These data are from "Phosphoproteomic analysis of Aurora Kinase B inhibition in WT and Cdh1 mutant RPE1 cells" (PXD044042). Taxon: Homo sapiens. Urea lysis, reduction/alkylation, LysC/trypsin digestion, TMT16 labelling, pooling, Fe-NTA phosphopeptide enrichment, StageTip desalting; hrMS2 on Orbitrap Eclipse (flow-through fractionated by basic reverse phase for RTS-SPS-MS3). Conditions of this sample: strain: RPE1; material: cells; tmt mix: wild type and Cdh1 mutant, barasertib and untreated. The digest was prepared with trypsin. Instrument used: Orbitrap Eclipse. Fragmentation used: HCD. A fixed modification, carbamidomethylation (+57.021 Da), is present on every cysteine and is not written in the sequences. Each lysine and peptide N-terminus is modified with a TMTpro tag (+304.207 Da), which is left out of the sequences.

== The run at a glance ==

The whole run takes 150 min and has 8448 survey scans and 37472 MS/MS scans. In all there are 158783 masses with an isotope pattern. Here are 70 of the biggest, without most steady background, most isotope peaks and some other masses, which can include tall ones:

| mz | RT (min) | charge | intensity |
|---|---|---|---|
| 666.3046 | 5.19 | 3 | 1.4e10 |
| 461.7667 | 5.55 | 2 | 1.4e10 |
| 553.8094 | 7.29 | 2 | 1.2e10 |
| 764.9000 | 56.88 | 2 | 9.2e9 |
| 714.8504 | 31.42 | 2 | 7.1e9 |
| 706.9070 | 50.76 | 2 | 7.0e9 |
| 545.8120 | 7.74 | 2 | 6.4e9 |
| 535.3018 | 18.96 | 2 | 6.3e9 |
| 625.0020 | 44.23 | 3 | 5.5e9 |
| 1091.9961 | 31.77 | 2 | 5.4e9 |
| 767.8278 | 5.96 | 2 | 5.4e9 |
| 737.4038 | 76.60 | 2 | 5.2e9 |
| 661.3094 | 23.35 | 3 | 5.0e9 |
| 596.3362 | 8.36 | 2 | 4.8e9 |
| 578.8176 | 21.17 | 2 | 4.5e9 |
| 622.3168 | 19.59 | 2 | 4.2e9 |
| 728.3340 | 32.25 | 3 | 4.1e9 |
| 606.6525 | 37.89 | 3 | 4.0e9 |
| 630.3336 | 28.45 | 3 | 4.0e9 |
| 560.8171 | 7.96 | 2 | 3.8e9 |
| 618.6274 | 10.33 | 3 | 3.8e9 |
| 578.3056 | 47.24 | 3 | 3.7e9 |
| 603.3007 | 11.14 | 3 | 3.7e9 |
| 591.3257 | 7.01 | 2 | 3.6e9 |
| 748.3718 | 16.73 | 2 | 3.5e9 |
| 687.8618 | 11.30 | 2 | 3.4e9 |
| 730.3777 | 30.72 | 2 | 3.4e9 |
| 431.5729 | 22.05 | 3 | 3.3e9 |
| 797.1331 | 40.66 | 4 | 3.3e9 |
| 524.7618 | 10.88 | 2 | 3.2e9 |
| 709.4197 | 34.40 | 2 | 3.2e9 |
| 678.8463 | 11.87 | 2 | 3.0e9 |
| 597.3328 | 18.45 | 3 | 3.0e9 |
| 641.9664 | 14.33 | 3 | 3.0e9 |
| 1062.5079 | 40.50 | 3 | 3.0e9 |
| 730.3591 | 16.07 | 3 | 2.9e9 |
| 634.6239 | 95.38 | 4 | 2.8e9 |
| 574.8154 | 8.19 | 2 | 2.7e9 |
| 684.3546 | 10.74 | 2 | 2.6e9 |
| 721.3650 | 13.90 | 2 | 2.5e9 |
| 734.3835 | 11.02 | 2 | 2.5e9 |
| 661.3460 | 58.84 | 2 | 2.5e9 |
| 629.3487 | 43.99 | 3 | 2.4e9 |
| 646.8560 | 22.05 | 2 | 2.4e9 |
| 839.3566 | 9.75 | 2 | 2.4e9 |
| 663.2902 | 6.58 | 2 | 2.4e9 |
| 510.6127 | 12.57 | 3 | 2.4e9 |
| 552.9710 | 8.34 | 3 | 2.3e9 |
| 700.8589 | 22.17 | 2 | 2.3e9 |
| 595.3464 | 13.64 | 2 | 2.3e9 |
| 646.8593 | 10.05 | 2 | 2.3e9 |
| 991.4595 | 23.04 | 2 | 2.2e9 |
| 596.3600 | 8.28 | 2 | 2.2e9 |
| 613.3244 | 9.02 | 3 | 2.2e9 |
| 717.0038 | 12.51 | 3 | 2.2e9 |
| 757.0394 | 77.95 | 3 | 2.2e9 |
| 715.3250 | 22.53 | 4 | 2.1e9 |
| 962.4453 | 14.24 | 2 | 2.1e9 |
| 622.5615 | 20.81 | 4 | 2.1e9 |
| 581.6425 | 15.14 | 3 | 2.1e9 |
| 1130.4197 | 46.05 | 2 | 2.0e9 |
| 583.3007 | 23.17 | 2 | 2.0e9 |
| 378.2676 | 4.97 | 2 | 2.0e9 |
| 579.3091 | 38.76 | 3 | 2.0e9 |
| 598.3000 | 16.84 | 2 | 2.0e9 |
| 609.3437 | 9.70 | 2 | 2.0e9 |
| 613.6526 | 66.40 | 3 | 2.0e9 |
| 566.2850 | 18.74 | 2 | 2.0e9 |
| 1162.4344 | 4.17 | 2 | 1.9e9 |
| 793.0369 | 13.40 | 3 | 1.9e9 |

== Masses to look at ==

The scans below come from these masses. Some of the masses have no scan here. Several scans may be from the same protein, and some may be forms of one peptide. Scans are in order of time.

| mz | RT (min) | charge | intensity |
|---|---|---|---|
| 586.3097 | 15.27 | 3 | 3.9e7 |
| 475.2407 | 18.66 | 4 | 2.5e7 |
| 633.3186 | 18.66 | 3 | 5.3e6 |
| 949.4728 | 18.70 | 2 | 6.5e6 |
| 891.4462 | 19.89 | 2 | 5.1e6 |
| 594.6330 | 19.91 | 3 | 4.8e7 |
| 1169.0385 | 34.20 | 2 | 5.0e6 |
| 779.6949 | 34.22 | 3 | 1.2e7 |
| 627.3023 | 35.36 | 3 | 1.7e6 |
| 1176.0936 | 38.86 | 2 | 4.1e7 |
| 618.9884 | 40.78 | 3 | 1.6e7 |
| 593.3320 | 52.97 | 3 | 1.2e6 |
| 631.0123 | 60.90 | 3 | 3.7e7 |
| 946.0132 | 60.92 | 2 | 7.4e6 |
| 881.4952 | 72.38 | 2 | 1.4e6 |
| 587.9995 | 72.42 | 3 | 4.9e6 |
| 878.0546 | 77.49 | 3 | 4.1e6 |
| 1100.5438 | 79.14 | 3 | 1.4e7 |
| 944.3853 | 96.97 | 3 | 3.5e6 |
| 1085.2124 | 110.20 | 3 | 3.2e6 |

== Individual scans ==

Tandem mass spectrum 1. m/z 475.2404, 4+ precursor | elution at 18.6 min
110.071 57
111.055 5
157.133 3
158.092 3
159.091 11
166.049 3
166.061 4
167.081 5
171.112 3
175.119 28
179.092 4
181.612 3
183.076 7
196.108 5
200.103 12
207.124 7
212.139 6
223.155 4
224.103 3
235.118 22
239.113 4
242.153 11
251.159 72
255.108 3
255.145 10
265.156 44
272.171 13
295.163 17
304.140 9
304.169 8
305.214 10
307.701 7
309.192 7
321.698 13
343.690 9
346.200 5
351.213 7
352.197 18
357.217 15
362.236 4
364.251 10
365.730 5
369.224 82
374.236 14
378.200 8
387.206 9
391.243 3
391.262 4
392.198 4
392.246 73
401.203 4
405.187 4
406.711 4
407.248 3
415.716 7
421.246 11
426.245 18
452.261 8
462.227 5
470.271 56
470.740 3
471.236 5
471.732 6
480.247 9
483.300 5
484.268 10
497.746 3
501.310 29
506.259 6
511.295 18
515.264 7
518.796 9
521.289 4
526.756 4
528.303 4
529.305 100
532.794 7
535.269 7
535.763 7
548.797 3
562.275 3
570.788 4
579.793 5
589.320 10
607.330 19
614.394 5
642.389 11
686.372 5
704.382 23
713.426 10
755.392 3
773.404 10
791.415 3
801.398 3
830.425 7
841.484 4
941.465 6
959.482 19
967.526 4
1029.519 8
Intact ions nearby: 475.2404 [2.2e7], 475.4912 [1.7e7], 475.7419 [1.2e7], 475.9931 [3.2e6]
Marked peaks: 175.119 y1+, 272.171 y2+, 369.224 y3+, 470.271 y4+, 607.330 y5+, 304.169 y5++, 704.382 y6+, 392.246 b1+, 529.305 b2+, 265.156 b2++, 642.389 b3+, 321.698 b3++, 713.426 b4+, 357.217 b4++, 841.484 b5+, 421.246 b5++, 158.092 y1-NH3+, 255.145 y2-NH3+, 351.213 y3-H2O+, 352.197 y3-NH3+, 452.261 y4-H2O+, 589.320 y5-H2O+, 295.163 y5-H2O++, 686.372 y6-H2O+, 343.690 y6-H2O++, 773.404 y7-H3PO4+, 387.206 y7-H3PO4++, 959.482 y8-H3PO4+, 480.247 y8-H3PO4++, 579.793 y10-H3PO4++, 511.295 b2-H2O+, 548.797 b7-H3PO4++, 364.251 a1+, 501.310 a2+, 614.394 a3+, 470.740 prec-H2O++++, 200.103 int AQ, 207.124 int PH-CO, 235.118 int PH, 239.113 int HT, 110.071 immonium H, 159.091 immonium W, 305.214 cleaved tag
Best match: SHIAQWS[+79.9663]PHTPPR - 0.99
Protein: Interleukin-6 receptor subunit beta (IL6ST, P40189)

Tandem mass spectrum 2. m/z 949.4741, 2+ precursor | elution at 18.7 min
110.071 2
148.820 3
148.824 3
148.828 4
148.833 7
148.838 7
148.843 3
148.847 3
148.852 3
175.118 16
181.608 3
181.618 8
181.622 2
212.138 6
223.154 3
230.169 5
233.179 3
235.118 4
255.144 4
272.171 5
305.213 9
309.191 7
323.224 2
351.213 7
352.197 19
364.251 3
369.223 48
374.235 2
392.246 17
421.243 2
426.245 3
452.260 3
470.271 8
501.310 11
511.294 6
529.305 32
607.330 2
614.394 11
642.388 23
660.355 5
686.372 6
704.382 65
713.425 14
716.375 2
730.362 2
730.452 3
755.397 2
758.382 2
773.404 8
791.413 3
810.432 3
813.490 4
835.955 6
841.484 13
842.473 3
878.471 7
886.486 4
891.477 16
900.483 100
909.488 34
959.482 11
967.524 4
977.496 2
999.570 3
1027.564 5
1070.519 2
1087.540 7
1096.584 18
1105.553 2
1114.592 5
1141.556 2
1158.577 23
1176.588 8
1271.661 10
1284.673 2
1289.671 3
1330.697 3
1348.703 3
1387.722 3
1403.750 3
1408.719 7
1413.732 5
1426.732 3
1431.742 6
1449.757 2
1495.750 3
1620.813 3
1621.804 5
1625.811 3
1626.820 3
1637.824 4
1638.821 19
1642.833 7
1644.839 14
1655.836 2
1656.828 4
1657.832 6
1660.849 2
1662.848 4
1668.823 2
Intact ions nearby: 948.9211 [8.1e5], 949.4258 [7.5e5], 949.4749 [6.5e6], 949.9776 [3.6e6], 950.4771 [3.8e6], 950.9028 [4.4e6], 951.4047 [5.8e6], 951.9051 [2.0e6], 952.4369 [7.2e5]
The same neutral mass as scan 1, in a different charge state and at about the same time. The peaks in common include scan 1's b4+, b5+, y1+, y2+, y3+, y4+, y5+ and y6+.
Marked peaks: 175.118 y1+, 272.171 y2+, 369.223 y3+, 470.271 y4+, 607.330 y5+, 704.382 y6+, 392.246 b1+, 529.305 b2+, 642.388 b3+, 713.425 b4+, 841.484 b5+, 1027.564 b6+, 255.144 y2-NH3+, 351.213 y3-H2O+, 352.197 y3-NH3+, 452.260 y4-H2O+, 686.372 y6-H2O+, 773.404 y7-H3PO4+, 959.482 y8-H3PO4+, 1087.540 y9-H3PO4+, 1158.577 y10-H3PO4+, 1271.661 y11-H3PO4+, 1408.719 y12-H3PO4+, 511.294 b2-H2O+, 1096.584 b7-H3PO4+, 1330.697 b9-H3PO4+, 1431.742 b10-H3PO4+, 716.375 b10-H3PO4++, 364.251 a1+, 501.310 a2+, 614.394 a3+, 813.490 a5+, 999.570 a6+, 900.483 prec-H3PO4++, 235.118 int PH, 110.071 immonium H, 305.213 cleaved tag
Best match: SHIAQWS[+79.9663]PHTPPR - 0.98
Protein: Interleukin-6 receptor subunit beta (IL6ST, P40189)

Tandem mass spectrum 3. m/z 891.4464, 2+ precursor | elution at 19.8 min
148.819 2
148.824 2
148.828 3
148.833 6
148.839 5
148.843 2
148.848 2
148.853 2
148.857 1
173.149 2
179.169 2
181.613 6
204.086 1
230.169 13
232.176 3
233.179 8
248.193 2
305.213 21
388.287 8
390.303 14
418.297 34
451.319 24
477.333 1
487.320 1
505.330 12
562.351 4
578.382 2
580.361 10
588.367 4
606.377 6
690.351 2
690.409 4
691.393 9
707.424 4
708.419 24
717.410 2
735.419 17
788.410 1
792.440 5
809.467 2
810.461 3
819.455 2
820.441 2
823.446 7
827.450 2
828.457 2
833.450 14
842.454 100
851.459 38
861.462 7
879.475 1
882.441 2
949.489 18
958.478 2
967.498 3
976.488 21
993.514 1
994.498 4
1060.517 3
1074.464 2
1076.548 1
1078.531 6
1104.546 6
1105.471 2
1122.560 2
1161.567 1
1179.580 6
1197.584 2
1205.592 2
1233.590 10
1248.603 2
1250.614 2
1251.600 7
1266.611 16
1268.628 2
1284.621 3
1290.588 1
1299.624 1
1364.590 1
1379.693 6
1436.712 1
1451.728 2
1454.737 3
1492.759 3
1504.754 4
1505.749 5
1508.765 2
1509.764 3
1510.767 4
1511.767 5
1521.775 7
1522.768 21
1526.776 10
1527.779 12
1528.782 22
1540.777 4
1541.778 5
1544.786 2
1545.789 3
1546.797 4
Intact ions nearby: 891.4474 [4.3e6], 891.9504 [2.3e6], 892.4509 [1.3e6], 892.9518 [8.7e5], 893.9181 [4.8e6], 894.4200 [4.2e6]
Marked peaks: 451.319 y1+, 580.361 y2+, 708.419 y3+, 823.446 y4+, 1364.590 y9+, 418.297 b1+, 505.330 b2+, 606.377 b3+, 735.419 b4+, 792.440 b5+, 1074.464 b7+, 562.351 y2-H2O+, 690.409 y3-H2O+, 691.393 y3-NH3+, 949.489 y6-H3PO4+, 1078.531 y7-H3PO4+, 1179.580 y8-H3PO4+, 1266.611 y9-H3PO4+, 487.320 b2-H2O+, 588.367 b3-H2O+, 717.410 b4-H2O+, 861.462 b6-H3PO4+, 976.488 b7-H3PO4+, 1104.546 b8-H3PO4+, 1233.590 b9-H3PO4+, 390.303 a1+, 477.333 a2+, 578.382 a3+, 707.424 a4+, 842.454 prec-H3PO4++, 882.441 prec-H2O++, 305.213 cleaved tag
Best match: LSTEGS[+79.9663]DQEK - 0.99
Protein: Peptidyl-glycine alpha-amidating monooxygenase (PAM, P19021)

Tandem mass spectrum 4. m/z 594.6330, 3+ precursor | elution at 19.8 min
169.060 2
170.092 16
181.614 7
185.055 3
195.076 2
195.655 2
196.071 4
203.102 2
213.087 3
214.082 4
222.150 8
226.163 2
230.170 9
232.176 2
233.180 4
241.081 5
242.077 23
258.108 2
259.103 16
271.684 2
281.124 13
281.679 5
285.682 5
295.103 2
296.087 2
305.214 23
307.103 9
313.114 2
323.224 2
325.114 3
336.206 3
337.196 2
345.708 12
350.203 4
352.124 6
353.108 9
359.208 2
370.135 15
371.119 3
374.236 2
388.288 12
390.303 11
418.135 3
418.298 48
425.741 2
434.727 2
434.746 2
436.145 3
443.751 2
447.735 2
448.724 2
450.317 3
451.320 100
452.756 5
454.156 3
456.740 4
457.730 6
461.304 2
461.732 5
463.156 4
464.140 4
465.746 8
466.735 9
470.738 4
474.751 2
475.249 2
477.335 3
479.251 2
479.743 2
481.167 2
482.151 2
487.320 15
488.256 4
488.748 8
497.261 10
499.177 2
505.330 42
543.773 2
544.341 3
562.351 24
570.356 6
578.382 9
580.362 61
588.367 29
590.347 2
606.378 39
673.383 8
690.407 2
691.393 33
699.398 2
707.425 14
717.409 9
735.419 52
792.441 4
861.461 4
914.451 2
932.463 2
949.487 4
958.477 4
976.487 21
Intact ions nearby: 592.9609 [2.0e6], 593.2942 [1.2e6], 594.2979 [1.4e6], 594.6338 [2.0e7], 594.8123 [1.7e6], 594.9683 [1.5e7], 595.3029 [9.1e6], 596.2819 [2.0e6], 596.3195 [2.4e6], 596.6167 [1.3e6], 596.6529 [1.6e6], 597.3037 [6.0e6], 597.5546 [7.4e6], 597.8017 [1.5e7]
Same neutral mass as scan 3, in a different charge state and at about the same time. Shared peaks include that scan's b1+, b2+, b3+, b4+, b5+, y1+ and y2+.
Marked peaks: 451.320 y1+, 226.163 y1++, 580.362 y2+, 418.298 b1+, 505.330 b2+, 606.378 b3+, 735.419 b4+, 792.441 b5+, 562.351 y2-H2O+, 281.679 y2-H2O++, 690.407 y3-H2O+, 691.393 y3-NH3+, 345.708 y3-H2O++, 949.487 y6-H3PO4+, 475.249 y6-H3PO4++, 487.320 b2-H2O+, 588.367 b3-H2O+, 717.409 b4-H2O+, 861.461 b6-H3PO4+, 976.487 b7-H3PO4+, 390.303 a1+, 477.335 a2+, 578.382 a3+, 707.425 a4+, 258.108 int QE, 305.214 cleaved tag
Best match: LSTEGS[+79.9663]DQEK - 0.99
Protein: Peptidyl-glycine alpha-amidating monooxygenase (PAM, P19021)

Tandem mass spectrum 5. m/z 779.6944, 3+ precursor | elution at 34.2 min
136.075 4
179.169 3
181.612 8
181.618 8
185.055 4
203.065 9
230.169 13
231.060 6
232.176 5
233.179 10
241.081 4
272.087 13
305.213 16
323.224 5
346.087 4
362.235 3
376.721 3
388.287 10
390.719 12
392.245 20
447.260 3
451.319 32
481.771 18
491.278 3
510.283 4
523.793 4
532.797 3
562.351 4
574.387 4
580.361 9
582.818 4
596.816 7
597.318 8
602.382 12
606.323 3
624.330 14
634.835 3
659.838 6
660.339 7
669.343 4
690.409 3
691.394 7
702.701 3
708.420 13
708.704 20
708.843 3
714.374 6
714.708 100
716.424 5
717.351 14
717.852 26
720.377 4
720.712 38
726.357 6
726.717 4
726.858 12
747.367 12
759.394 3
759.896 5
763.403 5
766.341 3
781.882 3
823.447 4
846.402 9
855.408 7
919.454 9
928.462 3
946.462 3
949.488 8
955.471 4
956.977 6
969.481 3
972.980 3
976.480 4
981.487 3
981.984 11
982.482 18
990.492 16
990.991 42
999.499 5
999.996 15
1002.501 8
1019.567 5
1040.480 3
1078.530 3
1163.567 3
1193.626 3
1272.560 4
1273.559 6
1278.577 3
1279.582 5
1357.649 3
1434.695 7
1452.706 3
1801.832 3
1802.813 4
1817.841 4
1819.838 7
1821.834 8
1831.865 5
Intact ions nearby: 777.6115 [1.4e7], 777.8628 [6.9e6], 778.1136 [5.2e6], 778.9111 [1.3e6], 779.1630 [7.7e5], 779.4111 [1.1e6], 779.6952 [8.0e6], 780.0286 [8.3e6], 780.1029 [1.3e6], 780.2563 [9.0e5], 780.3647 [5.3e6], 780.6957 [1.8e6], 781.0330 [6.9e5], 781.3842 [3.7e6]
Against scan 3, the neutral mass is about 555.18 Da heavier. The peaks in common include that scan's y1+, y2+, y3+ and y4+.
Marked peaks: 451.319 y1+, 580.361 y2+, 708.420 y3+, 823.447 y4+, 362.235 b1+, 624.330 b3+, 390.719 b4++, 447.260 b5++, 562.351 y2-H2O+, 690.409 y3-H2O+, 691.394 y3-NH3+, 949.488 y6-H3PO4+, 1078.530 y7-H3PO4+, 606.323 b3-H2O+, 763.403 b4-NH3+, 481.771 b6-H3PO4++, 596.816 b8-H3PO4++, 766.341 b11-H3PO4++, 305.213 cleaved tag, 597.318 b8-H3PO4++ iso1
Best match: GFDRLS[+79.9663]TEGS[+79.9663]DQEK - 0.95
Protein: Peptidyl-glycine alpha-amidating monooxygenase (PAM, P19021)

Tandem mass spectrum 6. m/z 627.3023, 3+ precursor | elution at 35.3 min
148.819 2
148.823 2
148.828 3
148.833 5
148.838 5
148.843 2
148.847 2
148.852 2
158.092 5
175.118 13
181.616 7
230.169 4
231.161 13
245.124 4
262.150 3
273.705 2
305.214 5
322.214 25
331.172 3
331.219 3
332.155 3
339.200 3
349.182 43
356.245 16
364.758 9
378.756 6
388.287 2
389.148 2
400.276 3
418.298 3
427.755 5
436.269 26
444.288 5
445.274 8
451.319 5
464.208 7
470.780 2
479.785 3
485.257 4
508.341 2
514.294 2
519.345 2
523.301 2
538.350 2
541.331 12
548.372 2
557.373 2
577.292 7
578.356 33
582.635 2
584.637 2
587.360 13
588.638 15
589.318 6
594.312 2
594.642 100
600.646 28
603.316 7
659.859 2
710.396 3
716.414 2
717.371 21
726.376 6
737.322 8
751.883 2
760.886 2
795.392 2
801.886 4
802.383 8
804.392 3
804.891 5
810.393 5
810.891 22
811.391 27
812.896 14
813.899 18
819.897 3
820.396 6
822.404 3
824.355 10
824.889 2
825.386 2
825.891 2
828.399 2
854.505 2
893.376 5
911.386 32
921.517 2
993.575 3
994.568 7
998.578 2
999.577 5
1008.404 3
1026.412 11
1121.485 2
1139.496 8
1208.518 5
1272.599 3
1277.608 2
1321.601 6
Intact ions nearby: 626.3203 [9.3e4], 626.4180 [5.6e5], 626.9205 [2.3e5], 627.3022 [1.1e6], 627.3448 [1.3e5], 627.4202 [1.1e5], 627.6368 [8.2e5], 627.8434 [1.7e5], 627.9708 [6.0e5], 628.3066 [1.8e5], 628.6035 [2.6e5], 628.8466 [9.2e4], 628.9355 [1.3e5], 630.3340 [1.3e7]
Marked peaks: 175.118 y1+, 262.150 y2+, 349.182 y3+, 464.208 y4+, 577.292 y5+, 737.322 y6+, 824.355 y7+, 911.386 y8+, 1026.412 y9+, 1139.496 y10+, 231.161 b1++, 485.257 b5++, 158.092 y1-NH3+, 245.124 y2-NH3+, 331.172 y3-H2O+, 332.155 y3-NH3+, 893.376 y8-H2O+, 1008.404 y9-H2O+, 1121.485 y10-H2O+, 1208.518 y11-H3PO4+, 1321.601 y12-H3PO4+, 557.373 b2-NH3+, 322.214 b3-H3PO4++, 378.756 b4-H3PO4++, 436.269 b5-H3PO4++, 479.785 b6-H3PO4++, 523.301 b7-H3PO4++, 603.316 b8-H3PO4++, 659.859 b9-H3PO4++, 717.371 b10-H3PO4++, 760.886 b11-H3PO4++, 594.642 prec-H3PO4+++, 389.148 int CLD, 305.214 cleaved tag
Best match: RLS[+79.9663]LDSSCLDSSR - 0.99
Protein: Poly(A) polymerase gamma (PAPOLG, Q9BWT3)

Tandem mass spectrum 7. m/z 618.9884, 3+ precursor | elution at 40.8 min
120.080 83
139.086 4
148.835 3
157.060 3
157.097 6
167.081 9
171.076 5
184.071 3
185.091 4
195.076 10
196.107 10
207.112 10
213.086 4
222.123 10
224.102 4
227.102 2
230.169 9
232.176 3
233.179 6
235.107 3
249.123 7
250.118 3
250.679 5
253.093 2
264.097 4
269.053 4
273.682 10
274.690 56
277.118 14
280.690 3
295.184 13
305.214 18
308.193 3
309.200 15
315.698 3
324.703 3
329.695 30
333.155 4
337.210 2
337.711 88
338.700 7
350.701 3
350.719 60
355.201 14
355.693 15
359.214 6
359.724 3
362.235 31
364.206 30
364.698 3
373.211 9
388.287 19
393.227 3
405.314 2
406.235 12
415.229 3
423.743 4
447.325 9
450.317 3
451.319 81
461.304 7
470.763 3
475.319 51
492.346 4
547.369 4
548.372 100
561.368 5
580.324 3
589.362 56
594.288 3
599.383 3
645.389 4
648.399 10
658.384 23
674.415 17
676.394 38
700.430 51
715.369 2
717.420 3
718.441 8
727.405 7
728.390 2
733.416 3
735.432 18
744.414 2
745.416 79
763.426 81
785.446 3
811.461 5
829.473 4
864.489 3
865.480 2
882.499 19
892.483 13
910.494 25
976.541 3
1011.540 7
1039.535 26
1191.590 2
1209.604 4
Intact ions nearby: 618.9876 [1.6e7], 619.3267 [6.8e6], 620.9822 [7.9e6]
Marked peaks: 451.319 y1+, 548.372 y2+, 274.690 y2++, 715.369 y3+, 362.235 b1+, 475.319 b2+, 589.362 b3+, 676.394 b4+, 763.426 b5+, 910.494 b6+, 1039.535 b7+, 309.200 y3-H3PO4++, 718.441 y4-H3PO4+, 359.724 y4-H3PO4++, 658.384 b4-H2O+, 745.416 b5-H2O+, 892.483 b6-H2O+, 1209.604 b9-H3PO4+, 447.325 a2+, 561.368 a3+, 648.399 a4+, 735.432 a5+, 882.499 a6+, 1011.540 a7+, 207.112 int SF-CO, 235.107 int SF, 249.123 int FE-CO, 269.053 int TS[+79.9663], 277.118 int FE, 120.080 immonium F, 305.214 cleaved tag
Best match: GLNSSFETS[+79.9663]PK - 0.99
Protein: Serine/threonine-protein kinase VRK3 (VRK3, Q8IV63)

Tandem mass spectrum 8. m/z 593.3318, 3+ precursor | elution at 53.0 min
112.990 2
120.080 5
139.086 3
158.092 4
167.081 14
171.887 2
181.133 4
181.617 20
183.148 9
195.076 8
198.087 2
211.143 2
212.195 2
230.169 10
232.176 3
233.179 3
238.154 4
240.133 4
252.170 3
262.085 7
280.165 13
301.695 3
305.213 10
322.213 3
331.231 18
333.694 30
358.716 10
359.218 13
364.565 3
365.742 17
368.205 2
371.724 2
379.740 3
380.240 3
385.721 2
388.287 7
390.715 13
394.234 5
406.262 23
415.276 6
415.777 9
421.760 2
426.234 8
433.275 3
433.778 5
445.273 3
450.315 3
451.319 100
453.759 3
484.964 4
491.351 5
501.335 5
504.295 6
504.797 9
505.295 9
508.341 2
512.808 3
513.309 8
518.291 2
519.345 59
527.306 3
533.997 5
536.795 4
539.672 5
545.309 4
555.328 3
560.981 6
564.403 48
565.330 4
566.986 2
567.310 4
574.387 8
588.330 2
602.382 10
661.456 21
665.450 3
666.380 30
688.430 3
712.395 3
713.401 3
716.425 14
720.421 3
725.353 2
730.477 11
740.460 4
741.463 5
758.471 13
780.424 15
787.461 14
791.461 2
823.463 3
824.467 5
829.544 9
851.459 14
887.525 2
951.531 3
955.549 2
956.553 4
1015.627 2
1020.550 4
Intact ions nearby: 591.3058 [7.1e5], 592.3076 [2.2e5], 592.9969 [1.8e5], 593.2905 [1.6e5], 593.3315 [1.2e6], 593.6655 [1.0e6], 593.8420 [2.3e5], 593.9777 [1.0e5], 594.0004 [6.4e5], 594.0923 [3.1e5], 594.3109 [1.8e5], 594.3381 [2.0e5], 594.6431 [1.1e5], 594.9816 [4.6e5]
Marked peaks: 451.319 y1+, 564.403 y2+, 661.456 y3+, 331.231 y3++, 406.262 b1+, 519.345 b2+, 666.380 b3+, 780.424 b4+, 851.459 b5+, 730.477 y4-H3PO4+, 365.742 y4-H3PO4++, 829.544 y5-H3PO4+, 415.276 y5-H3PO4++, 501.335 b2-H2O+, 602.382 b3-CH4SO+, 716.425 b4-CH4SO+, 787.461 b5-CH4SO+, 491.351 a2+, 823.463 a5+, 183.148 int PL-CO, 211.143 int PL, 262.085 int M[+15.9949]N, 305.213 cleaved tag
Best match: TLM[+15.9949]NAVS[+79.9663]PLK - 0.99
Protein: WASH complex subunit 5 (WASHC5, Q12768)

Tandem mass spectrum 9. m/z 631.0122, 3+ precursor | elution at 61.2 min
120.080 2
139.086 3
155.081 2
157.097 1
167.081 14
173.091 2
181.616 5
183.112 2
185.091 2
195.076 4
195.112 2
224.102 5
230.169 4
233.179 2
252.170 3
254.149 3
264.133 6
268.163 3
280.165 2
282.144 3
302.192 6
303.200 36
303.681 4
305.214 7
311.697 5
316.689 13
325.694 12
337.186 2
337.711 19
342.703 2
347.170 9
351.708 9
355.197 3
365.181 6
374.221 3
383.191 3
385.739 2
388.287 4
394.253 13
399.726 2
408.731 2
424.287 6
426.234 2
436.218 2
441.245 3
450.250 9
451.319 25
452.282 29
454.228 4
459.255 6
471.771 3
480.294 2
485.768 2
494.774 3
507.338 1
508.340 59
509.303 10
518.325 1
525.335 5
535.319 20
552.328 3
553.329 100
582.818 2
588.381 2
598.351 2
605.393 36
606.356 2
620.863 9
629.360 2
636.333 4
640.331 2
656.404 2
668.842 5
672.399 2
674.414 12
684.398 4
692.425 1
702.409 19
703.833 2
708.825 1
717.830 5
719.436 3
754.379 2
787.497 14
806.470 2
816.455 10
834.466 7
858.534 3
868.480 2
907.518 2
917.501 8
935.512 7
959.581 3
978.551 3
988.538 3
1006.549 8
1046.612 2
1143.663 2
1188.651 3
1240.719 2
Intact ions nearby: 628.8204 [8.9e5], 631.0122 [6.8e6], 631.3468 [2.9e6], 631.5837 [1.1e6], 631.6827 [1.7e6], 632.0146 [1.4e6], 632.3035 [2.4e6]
Marked peaks: 451.319 y1+, 508.340 y2+, 605.393 y3+, 303.200 y3++, 452.282 b1+, 553.329 b2+, 834.466 b5+, 935.512 b6+, 1006.549 b7+, 674.414 y4-H3PO4+, 754.379 y4-H2O+, 337.711 y4-H3PO4++, 787.497 y5-H3PO4+, 394.253 y5-H3PO4++, 858.534 y6-H3PO4+, 959.581 y7-H3PO4+, 480.294 y7-H3PO4++, 1046.612 y8-H3PO4+, 1143.663 y9-H3PO4+, 1240.719 y10-H3PO4+, 620.863 y10-H3PO4++, 535.319 b2-H2O+, 816.455 b5-H2O+, 917.501 b6-H2O+, 988.538 b7-H2O+, 1188.651 b9-H3PO4+, 424.287 a1+, 525.335 a2+, 806.470 a5+, 907.518 a6+, 978.551 a7+, 598.351 prec-H3PO4+++, 155.081 int PG, 157.097 int PS-CO, 167.081 int PS-H2O, 173.091 int TA, 185.091 int PS, 195.112 int PP, 264.133 int PPS-H2O, 282.144 int PPS, 383.191 int TPPS, 454.228 int PPSTA, 120.080 immonium F, 305.214 cleaved tag
Best match: FTPPSTALS[+79.9663]PGK - 0.99
Protein: Runt-related transcription factor 1 (RUNX1, Q01196)

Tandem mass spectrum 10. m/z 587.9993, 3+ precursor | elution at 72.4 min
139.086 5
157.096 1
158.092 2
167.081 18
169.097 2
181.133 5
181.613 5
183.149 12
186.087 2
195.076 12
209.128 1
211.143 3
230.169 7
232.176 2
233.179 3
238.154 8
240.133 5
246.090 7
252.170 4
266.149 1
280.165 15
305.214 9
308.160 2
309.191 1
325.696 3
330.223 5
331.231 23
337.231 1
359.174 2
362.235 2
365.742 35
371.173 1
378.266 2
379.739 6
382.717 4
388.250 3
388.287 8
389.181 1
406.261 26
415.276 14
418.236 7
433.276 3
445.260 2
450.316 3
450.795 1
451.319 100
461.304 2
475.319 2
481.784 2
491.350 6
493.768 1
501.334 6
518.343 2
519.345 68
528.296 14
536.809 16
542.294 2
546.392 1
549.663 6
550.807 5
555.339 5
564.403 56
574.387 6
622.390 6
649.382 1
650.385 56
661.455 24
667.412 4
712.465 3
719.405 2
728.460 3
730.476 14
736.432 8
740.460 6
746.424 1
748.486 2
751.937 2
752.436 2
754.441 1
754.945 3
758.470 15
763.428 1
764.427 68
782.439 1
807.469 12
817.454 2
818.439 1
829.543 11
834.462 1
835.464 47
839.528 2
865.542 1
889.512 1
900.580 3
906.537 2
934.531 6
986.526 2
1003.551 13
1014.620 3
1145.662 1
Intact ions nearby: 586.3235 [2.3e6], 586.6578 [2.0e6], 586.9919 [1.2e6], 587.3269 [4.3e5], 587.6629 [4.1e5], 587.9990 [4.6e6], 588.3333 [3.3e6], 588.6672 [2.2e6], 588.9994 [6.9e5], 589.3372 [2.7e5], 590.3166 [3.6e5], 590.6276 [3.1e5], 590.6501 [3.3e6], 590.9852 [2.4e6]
Relative to scan 8, this peptide measures about 16.00 Da lighter. Recurring here: scan 8's b1+, b2+, y1+, y2+, y3+ and y3++. Moved by the same mass: scan 8's b3+ to 650.385, b4+ to 764.427, b5+ to 835.464.
Marked peaks: 451.319 y1+, 564.403 y2+, 661.455 y3+, 331.231 y3++, 406.261 b1+, 519.345 b2+, 650.385 b3+, 764.427 b4+, 835.464 b5+, 934.531 b6+, 546.392 y2-H2O+, 730.476 y4-H3PO4+, 365.742 y4-H3PO4++, 829.543 y5-H3PO4+, 415.276 y5-H3PO4++, 900.580 y6-H3PO4+, 450.795 y6-H3PO4++, 1014.620 y7-H3PO4+, 1145.662 y8-H3PO4+, 501.334 b2-H2O+, 746.424 b4-H2O+, 817.454 b5-H2O+, 818.439 b5-NH3+, 1003.551 b7-H3PO4+, 378.266 a1+, 491.350 a2+, 622.390 a3+, 736.432 a4+, 807.469 a5+, 906.537 a6+, 555.339 prec-H3PO4+++, 158.092 int NA-CO, 183.149 int PL-CO, 186.087 int NA, 211.143 int PL, 246.090 int MN, 359.174 int LMN, 305.214 cleaved tag
Best match: TLMNAVS[+79.9663]PLK - 0.99
Protein: WASH complex subunit 5 (WASHC5, Q12768)

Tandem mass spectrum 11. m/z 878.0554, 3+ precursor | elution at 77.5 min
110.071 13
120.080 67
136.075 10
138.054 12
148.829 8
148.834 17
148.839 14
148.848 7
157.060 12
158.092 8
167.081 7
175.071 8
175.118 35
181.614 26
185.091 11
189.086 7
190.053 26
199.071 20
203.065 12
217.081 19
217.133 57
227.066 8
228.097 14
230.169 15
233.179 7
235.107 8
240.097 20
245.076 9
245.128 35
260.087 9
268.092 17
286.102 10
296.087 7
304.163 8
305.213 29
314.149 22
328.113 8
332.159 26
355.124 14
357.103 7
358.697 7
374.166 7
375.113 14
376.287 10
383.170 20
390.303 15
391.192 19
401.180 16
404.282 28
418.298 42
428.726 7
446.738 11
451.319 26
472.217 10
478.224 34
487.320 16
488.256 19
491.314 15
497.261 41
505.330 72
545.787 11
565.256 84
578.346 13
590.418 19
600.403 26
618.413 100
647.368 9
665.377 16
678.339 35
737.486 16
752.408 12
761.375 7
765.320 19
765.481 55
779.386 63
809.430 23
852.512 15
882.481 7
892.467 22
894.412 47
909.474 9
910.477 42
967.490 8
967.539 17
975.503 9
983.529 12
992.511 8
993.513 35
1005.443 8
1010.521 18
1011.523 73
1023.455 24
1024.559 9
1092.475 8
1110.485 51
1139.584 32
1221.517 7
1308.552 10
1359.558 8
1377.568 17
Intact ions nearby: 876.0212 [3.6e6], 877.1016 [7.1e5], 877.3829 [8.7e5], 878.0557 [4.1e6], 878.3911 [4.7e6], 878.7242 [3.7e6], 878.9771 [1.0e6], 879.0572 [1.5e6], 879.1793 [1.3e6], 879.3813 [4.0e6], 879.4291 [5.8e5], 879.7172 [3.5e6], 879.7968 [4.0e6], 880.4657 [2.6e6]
Marked peaks: 175.118 y1+, 304.163 y2+, 391.192 y3+, 478.224 y4+, 565.256 y5+, 678.339 y6+, 779.386 y7+, 894.412 y8+, 1023.455 y9+, 1110.485 y10+, 418.298 b1+, 505.330 b2+, 618.413 b3+, 765.481 b4+, 852.512 b5+, 967.539 b6+, 1024.559 b7+, 1139.584 b8+, 158.092 y1-NH3+, 374.166 y3-NH3+, 761.375 y7-H2O+, 1005.443 y9-H2O+, 1092.475 y10-H2O+, 1221.517 y11-H2O+, 1308.552 y12-H3PO4+, 487.320 b2-H2O+, 600.403 b3-H2O+, 390.303 a1+, 590.418 a3+, 737.486 a4+, 157.060 int SS-H2O, 175.071 int SS, 189.086 int ES-CO, 199.071 int ES-H2O, 203.065 int SD, 217.081 int ES, 227.066 int ED-H2O, 235.107 int FS, 245.076 int ED, 260.087 int SDG, 375.113 int SDGD, 120.080 immonium F, 305.213 cleaved tag
Best match: LSLFSDGDSS[+79.9663]ESEDTLSSSER - 0.55; LSLFSDGDS[+79.9663]SESEDTLSSSER - 0.35; LSLFSDGDSSES[+79.9663]EDTLSSSER - 0.05
Protein: Serine/threonine-protein kinase VRK3 (VRK3, Q8IV63)

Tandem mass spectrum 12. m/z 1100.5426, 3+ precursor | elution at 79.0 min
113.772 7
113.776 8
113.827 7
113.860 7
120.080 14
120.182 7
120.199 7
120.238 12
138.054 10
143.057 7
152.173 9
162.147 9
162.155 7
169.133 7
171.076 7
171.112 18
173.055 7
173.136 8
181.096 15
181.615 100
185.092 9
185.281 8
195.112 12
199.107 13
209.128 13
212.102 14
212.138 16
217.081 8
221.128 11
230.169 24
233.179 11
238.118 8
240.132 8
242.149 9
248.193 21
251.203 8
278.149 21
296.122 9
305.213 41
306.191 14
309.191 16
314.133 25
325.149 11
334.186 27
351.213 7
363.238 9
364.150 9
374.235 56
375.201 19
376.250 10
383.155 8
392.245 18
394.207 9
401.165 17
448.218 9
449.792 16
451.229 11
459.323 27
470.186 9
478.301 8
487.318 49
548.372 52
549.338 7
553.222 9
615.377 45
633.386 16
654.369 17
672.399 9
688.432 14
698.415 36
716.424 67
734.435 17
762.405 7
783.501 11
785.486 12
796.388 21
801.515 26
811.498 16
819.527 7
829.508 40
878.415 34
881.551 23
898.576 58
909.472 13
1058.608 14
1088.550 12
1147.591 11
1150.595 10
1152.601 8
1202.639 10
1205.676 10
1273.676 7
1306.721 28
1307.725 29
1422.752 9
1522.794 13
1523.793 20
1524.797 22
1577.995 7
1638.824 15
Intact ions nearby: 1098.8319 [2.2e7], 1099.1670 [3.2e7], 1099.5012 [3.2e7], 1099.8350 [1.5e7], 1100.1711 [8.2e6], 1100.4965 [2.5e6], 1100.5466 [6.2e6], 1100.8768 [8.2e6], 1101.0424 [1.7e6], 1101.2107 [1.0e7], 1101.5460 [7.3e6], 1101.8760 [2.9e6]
Marked peaks: 548.372 y2+, 898.576 y5+, 449.792 y5++, 1058.608 y6+, 1205.676 y7+, 1306.721 y8+, 1522.794 y10+, 881.551 y5-NH3+, 487.318 b2-H3PO4+, 615.377 b3-H3PO4+, 716.424 b4-H3PO4+, 796.388 b4-H2O+, 829.508 b5-H3PO4+, 909.472 b5-H2O+, 296.122 int PTD-H2O, 314.133 int PTD, 351.213 int PPR, 364.150 int TFD, 401.165 int PTDS, 120.080 immonium F, 305.213 cleaved tag, 1307.725 y8+ iso1, 1523.793 y10+ iso1, 1524.797 y10+ iso2
Best match: S[+79.9663]LQTLPTDSSTFDTDTFCPPRPK - 0.85; none of these - 0.15
Protein: Mitochondrial dynamics protein MIEF1 (MIEF1, Q9NQG6)

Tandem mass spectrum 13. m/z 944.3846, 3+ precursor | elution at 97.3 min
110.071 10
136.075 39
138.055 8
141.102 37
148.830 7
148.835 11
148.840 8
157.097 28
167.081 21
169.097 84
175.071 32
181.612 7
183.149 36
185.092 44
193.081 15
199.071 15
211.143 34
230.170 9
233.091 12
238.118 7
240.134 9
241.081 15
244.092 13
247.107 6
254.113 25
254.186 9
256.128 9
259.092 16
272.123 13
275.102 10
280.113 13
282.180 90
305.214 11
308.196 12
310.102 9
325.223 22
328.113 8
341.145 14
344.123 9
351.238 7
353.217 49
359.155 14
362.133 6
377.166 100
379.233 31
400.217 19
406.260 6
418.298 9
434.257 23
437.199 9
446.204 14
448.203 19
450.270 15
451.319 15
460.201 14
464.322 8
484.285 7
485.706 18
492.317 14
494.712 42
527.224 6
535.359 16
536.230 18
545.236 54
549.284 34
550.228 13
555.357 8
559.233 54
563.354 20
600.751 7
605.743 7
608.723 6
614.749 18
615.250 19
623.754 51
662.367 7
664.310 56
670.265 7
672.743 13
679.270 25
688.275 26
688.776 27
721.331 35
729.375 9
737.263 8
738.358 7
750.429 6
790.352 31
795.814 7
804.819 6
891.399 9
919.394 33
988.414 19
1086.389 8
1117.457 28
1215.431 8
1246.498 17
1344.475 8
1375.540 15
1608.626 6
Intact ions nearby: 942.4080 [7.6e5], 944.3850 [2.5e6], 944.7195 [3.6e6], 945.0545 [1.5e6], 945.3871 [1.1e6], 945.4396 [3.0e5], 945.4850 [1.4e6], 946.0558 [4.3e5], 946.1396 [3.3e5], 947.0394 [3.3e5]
Marked peaks: 193.081 y2+, 280.113 y3+, 377.166 y4+, 448.203 y5+, 729.375 y8+, 434.257 b1+, 549.284 b2+, 664.310 b3+, 721.331 b4+, 175.071 y2-H2O+, 359.155 y4-H2O+, 790.352 b5-H3PO4+, 919.394 b6-H3PO4+, 1086.389 b7-H3PO4+, 1215.431 b8-H3PO4+, 1344.475 b9-H3PO4+, 406.260 a1+, 238.118 int SAP-H2O, 254.113 int PSS-H2O, 256.128 int SAP, 272.123 int PSS, 282.180 int APL, 308.196 int PLP, 353.217 int PALA, 379.233 int APLP, 450.270 int PALAP, 492.317 int PLPAL, 563.354 int PLPALA, 136.075 immonium Y, 305.214 cleaved tag
Best match: EDDGS[+79.9663]ES[+79.9663]EEEYSAPLPALAPSSS - 0.99
Protein: Peptidyl-glycine alpha-amidating monooxygenase (PAM, P19021)

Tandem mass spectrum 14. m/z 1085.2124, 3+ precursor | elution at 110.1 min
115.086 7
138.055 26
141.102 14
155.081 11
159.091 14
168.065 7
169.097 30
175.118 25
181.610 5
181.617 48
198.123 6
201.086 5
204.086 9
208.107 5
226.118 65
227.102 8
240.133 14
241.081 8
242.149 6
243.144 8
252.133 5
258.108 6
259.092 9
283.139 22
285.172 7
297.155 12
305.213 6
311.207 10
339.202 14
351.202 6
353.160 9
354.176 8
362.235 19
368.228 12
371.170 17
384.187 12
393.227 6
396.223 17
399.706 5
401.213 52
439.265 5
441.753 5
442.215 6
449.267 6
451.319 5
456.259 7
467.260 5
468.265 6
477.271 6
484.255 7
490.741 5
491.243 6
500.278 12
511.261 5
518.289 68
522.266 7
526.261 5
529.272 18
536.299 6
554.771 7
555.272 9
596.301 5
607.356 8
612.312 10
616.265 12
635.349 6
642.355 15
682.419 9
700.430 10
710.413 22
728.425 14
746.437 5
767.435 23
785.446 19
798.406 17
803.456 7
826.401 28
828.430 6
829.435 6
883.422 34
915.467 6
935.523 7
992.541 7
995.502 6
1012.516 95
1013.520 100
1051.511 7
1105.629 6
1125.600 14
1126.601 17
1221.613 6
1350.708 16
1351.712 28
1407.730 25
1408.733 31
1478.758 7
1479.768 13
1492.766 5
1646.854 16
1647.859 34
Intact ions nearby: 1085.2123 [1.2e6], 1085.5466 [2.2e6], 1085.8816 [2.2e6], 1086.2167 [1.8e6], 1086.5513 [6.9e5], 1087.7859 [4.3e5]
Marked peaks: 175.118 y1+, 401.213 y3+, 529.272 y4+, 642.355 y5+, 828.430 y6+, 915.467 y7+, 1012.516 y8+, 1125.600 y9+, 1350.708 y11+, 1407.730 y12+, 1478.758 y13+, 1646.854 y15+, 362.235 b1+, 449.267 b2+, 616.265 b3+, 826.401 b5+, 883.422 b6+, 1051.511 b8+, 1221.613 b10+, 384.187 y3-NH3+, 511.261 y4-H2O+, 518.289 b3-H3PO4+, 728.425 b5-H3PO4+, 785.446 b6-H3PO4+, 798.406 a5+, 226.118 int GPA, 240.133 int PAA, 242.149 int AGL, 258.108 int GAE, 283.139 int GPQ, 297.155 int PAAG, 339.202 int PQL, 353.160 int PSW-H2O, 354.176 int AGPQ, 371.170 int PSW, 396.223 int GPQL, 467.260 int PAGLGA, 484.255 int LPSW, 522.266 int PAAGPQ, 612.312 int PSWLQ, 159.091 immonium W, 305.213 cleaved tag, 829.435 y6+ iso1, 1013.520 y8+ iso1, 1126.601 y9+ iso1, 1408.733 y12+ iso1, 1479.768 y13+ iso1
Best match: GSS[+79.9663]PLGPAGLGAEEPAAGPQLPSWLQPER - 0.98
Protein: Protein Mis18-beta (OIP5, O43482)

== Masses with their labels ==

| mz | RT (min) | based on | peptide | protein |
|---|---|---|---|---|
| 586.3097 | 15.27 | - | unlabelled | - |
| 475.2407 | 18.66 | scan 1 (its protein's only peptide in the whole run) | SHIAQWS[+79.9663]PHTPPR | IL6ST (rests on one peptide) |
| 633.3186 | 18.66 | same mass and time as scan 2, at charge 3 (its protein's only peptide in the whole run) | SHIAQWS[+79.9663]PHTPPR | IL6ST (rests on one peptide) |
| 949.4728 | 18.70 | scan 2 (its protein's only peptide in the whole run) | SHIAQWS[+79.9663]PHTPPR | IL6ST (rests on one peptide) |
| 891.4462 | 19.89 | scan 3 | LSTEGS[+79.9663]DQEK | PAM |
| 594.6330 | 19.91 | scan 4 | LSTEGS[+79.9663]DQEK | PAM |
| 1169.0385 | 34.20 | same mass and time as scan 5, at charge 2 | GFDRLS[+79.9663]TEGS[+79.9663]DQEK | PAM |
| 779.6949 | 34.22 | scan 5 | GFDRLS[+79.9663]TEGS[+79.9663]DQEK | PAM |
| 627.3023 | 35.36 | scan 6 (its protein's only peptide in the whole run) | RLS[+79.9663]LDSSCLDSSR | PAPOLG (rests on one peptide) |
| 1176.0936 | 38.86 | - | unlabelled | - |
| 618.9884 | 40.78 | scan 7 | GLNSSFETS[+79.9663]PK | VRK3 |
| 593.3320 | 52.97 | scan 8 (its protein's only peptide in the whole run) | TLM[+15.9949]NAVS[+79.9663]PLK | WASHC5 (rests on one peptide) |
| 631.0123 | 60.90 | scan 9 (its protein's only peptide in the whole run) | FTPPSTALS[+79.9663]PGK | RUNX1 (rests on one peptide) |
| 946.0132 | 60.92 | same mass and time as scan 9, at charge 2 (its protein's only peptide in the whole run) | FTPPSTALS[+79.9663]PGK | RUNX1 (rests on one peptide) |
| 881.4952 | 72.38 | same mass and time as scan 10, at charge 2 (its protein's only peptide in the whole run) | TLMNAVS[+79.9663]PLK | WASHC5 (rests on one peptide) |
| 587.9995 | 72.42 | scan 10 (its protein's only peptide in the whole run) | TLMNAVS[+79.9663]PLK | WASHC5 (rests on one peptide) |
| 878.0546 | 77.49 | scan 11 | LSLFSDGDSS[+79.9663]ESEDTLSSSER (site uncertain) | VRK3 |
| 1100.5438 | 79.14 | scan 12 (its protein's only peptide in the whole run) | S[+79.9663]LQTLPTDSSTFDTDTFCPPRPK | MIEF1 (rests on one peptide) |
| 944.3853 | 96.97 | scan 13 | EDDGS[+79.9663]ES[+79.9663]EEEYSAPLPALAPSSS | PAM |
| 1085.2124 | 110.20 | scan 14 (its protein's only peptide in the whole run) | GSS[+79.9663]PLGPAGLGAEEPAAGPQLPSWLQPER | OIP5 (rests on one peptide) |

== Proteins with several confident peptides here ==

- Scans 3, 4, 5 and 13: 3 peptides of Peptidyl-glycine alpha-amidating monooxygenase (PAM, P19021). These scans cover residues 937-973 of its 973 residues.
- Scans 7 and 11: 2 peptides of Serine/threonine-protein kinase VRK3 (VRK3, Q8IV63). These scans cover residues 51-61 and 74-94 of its 474 residues.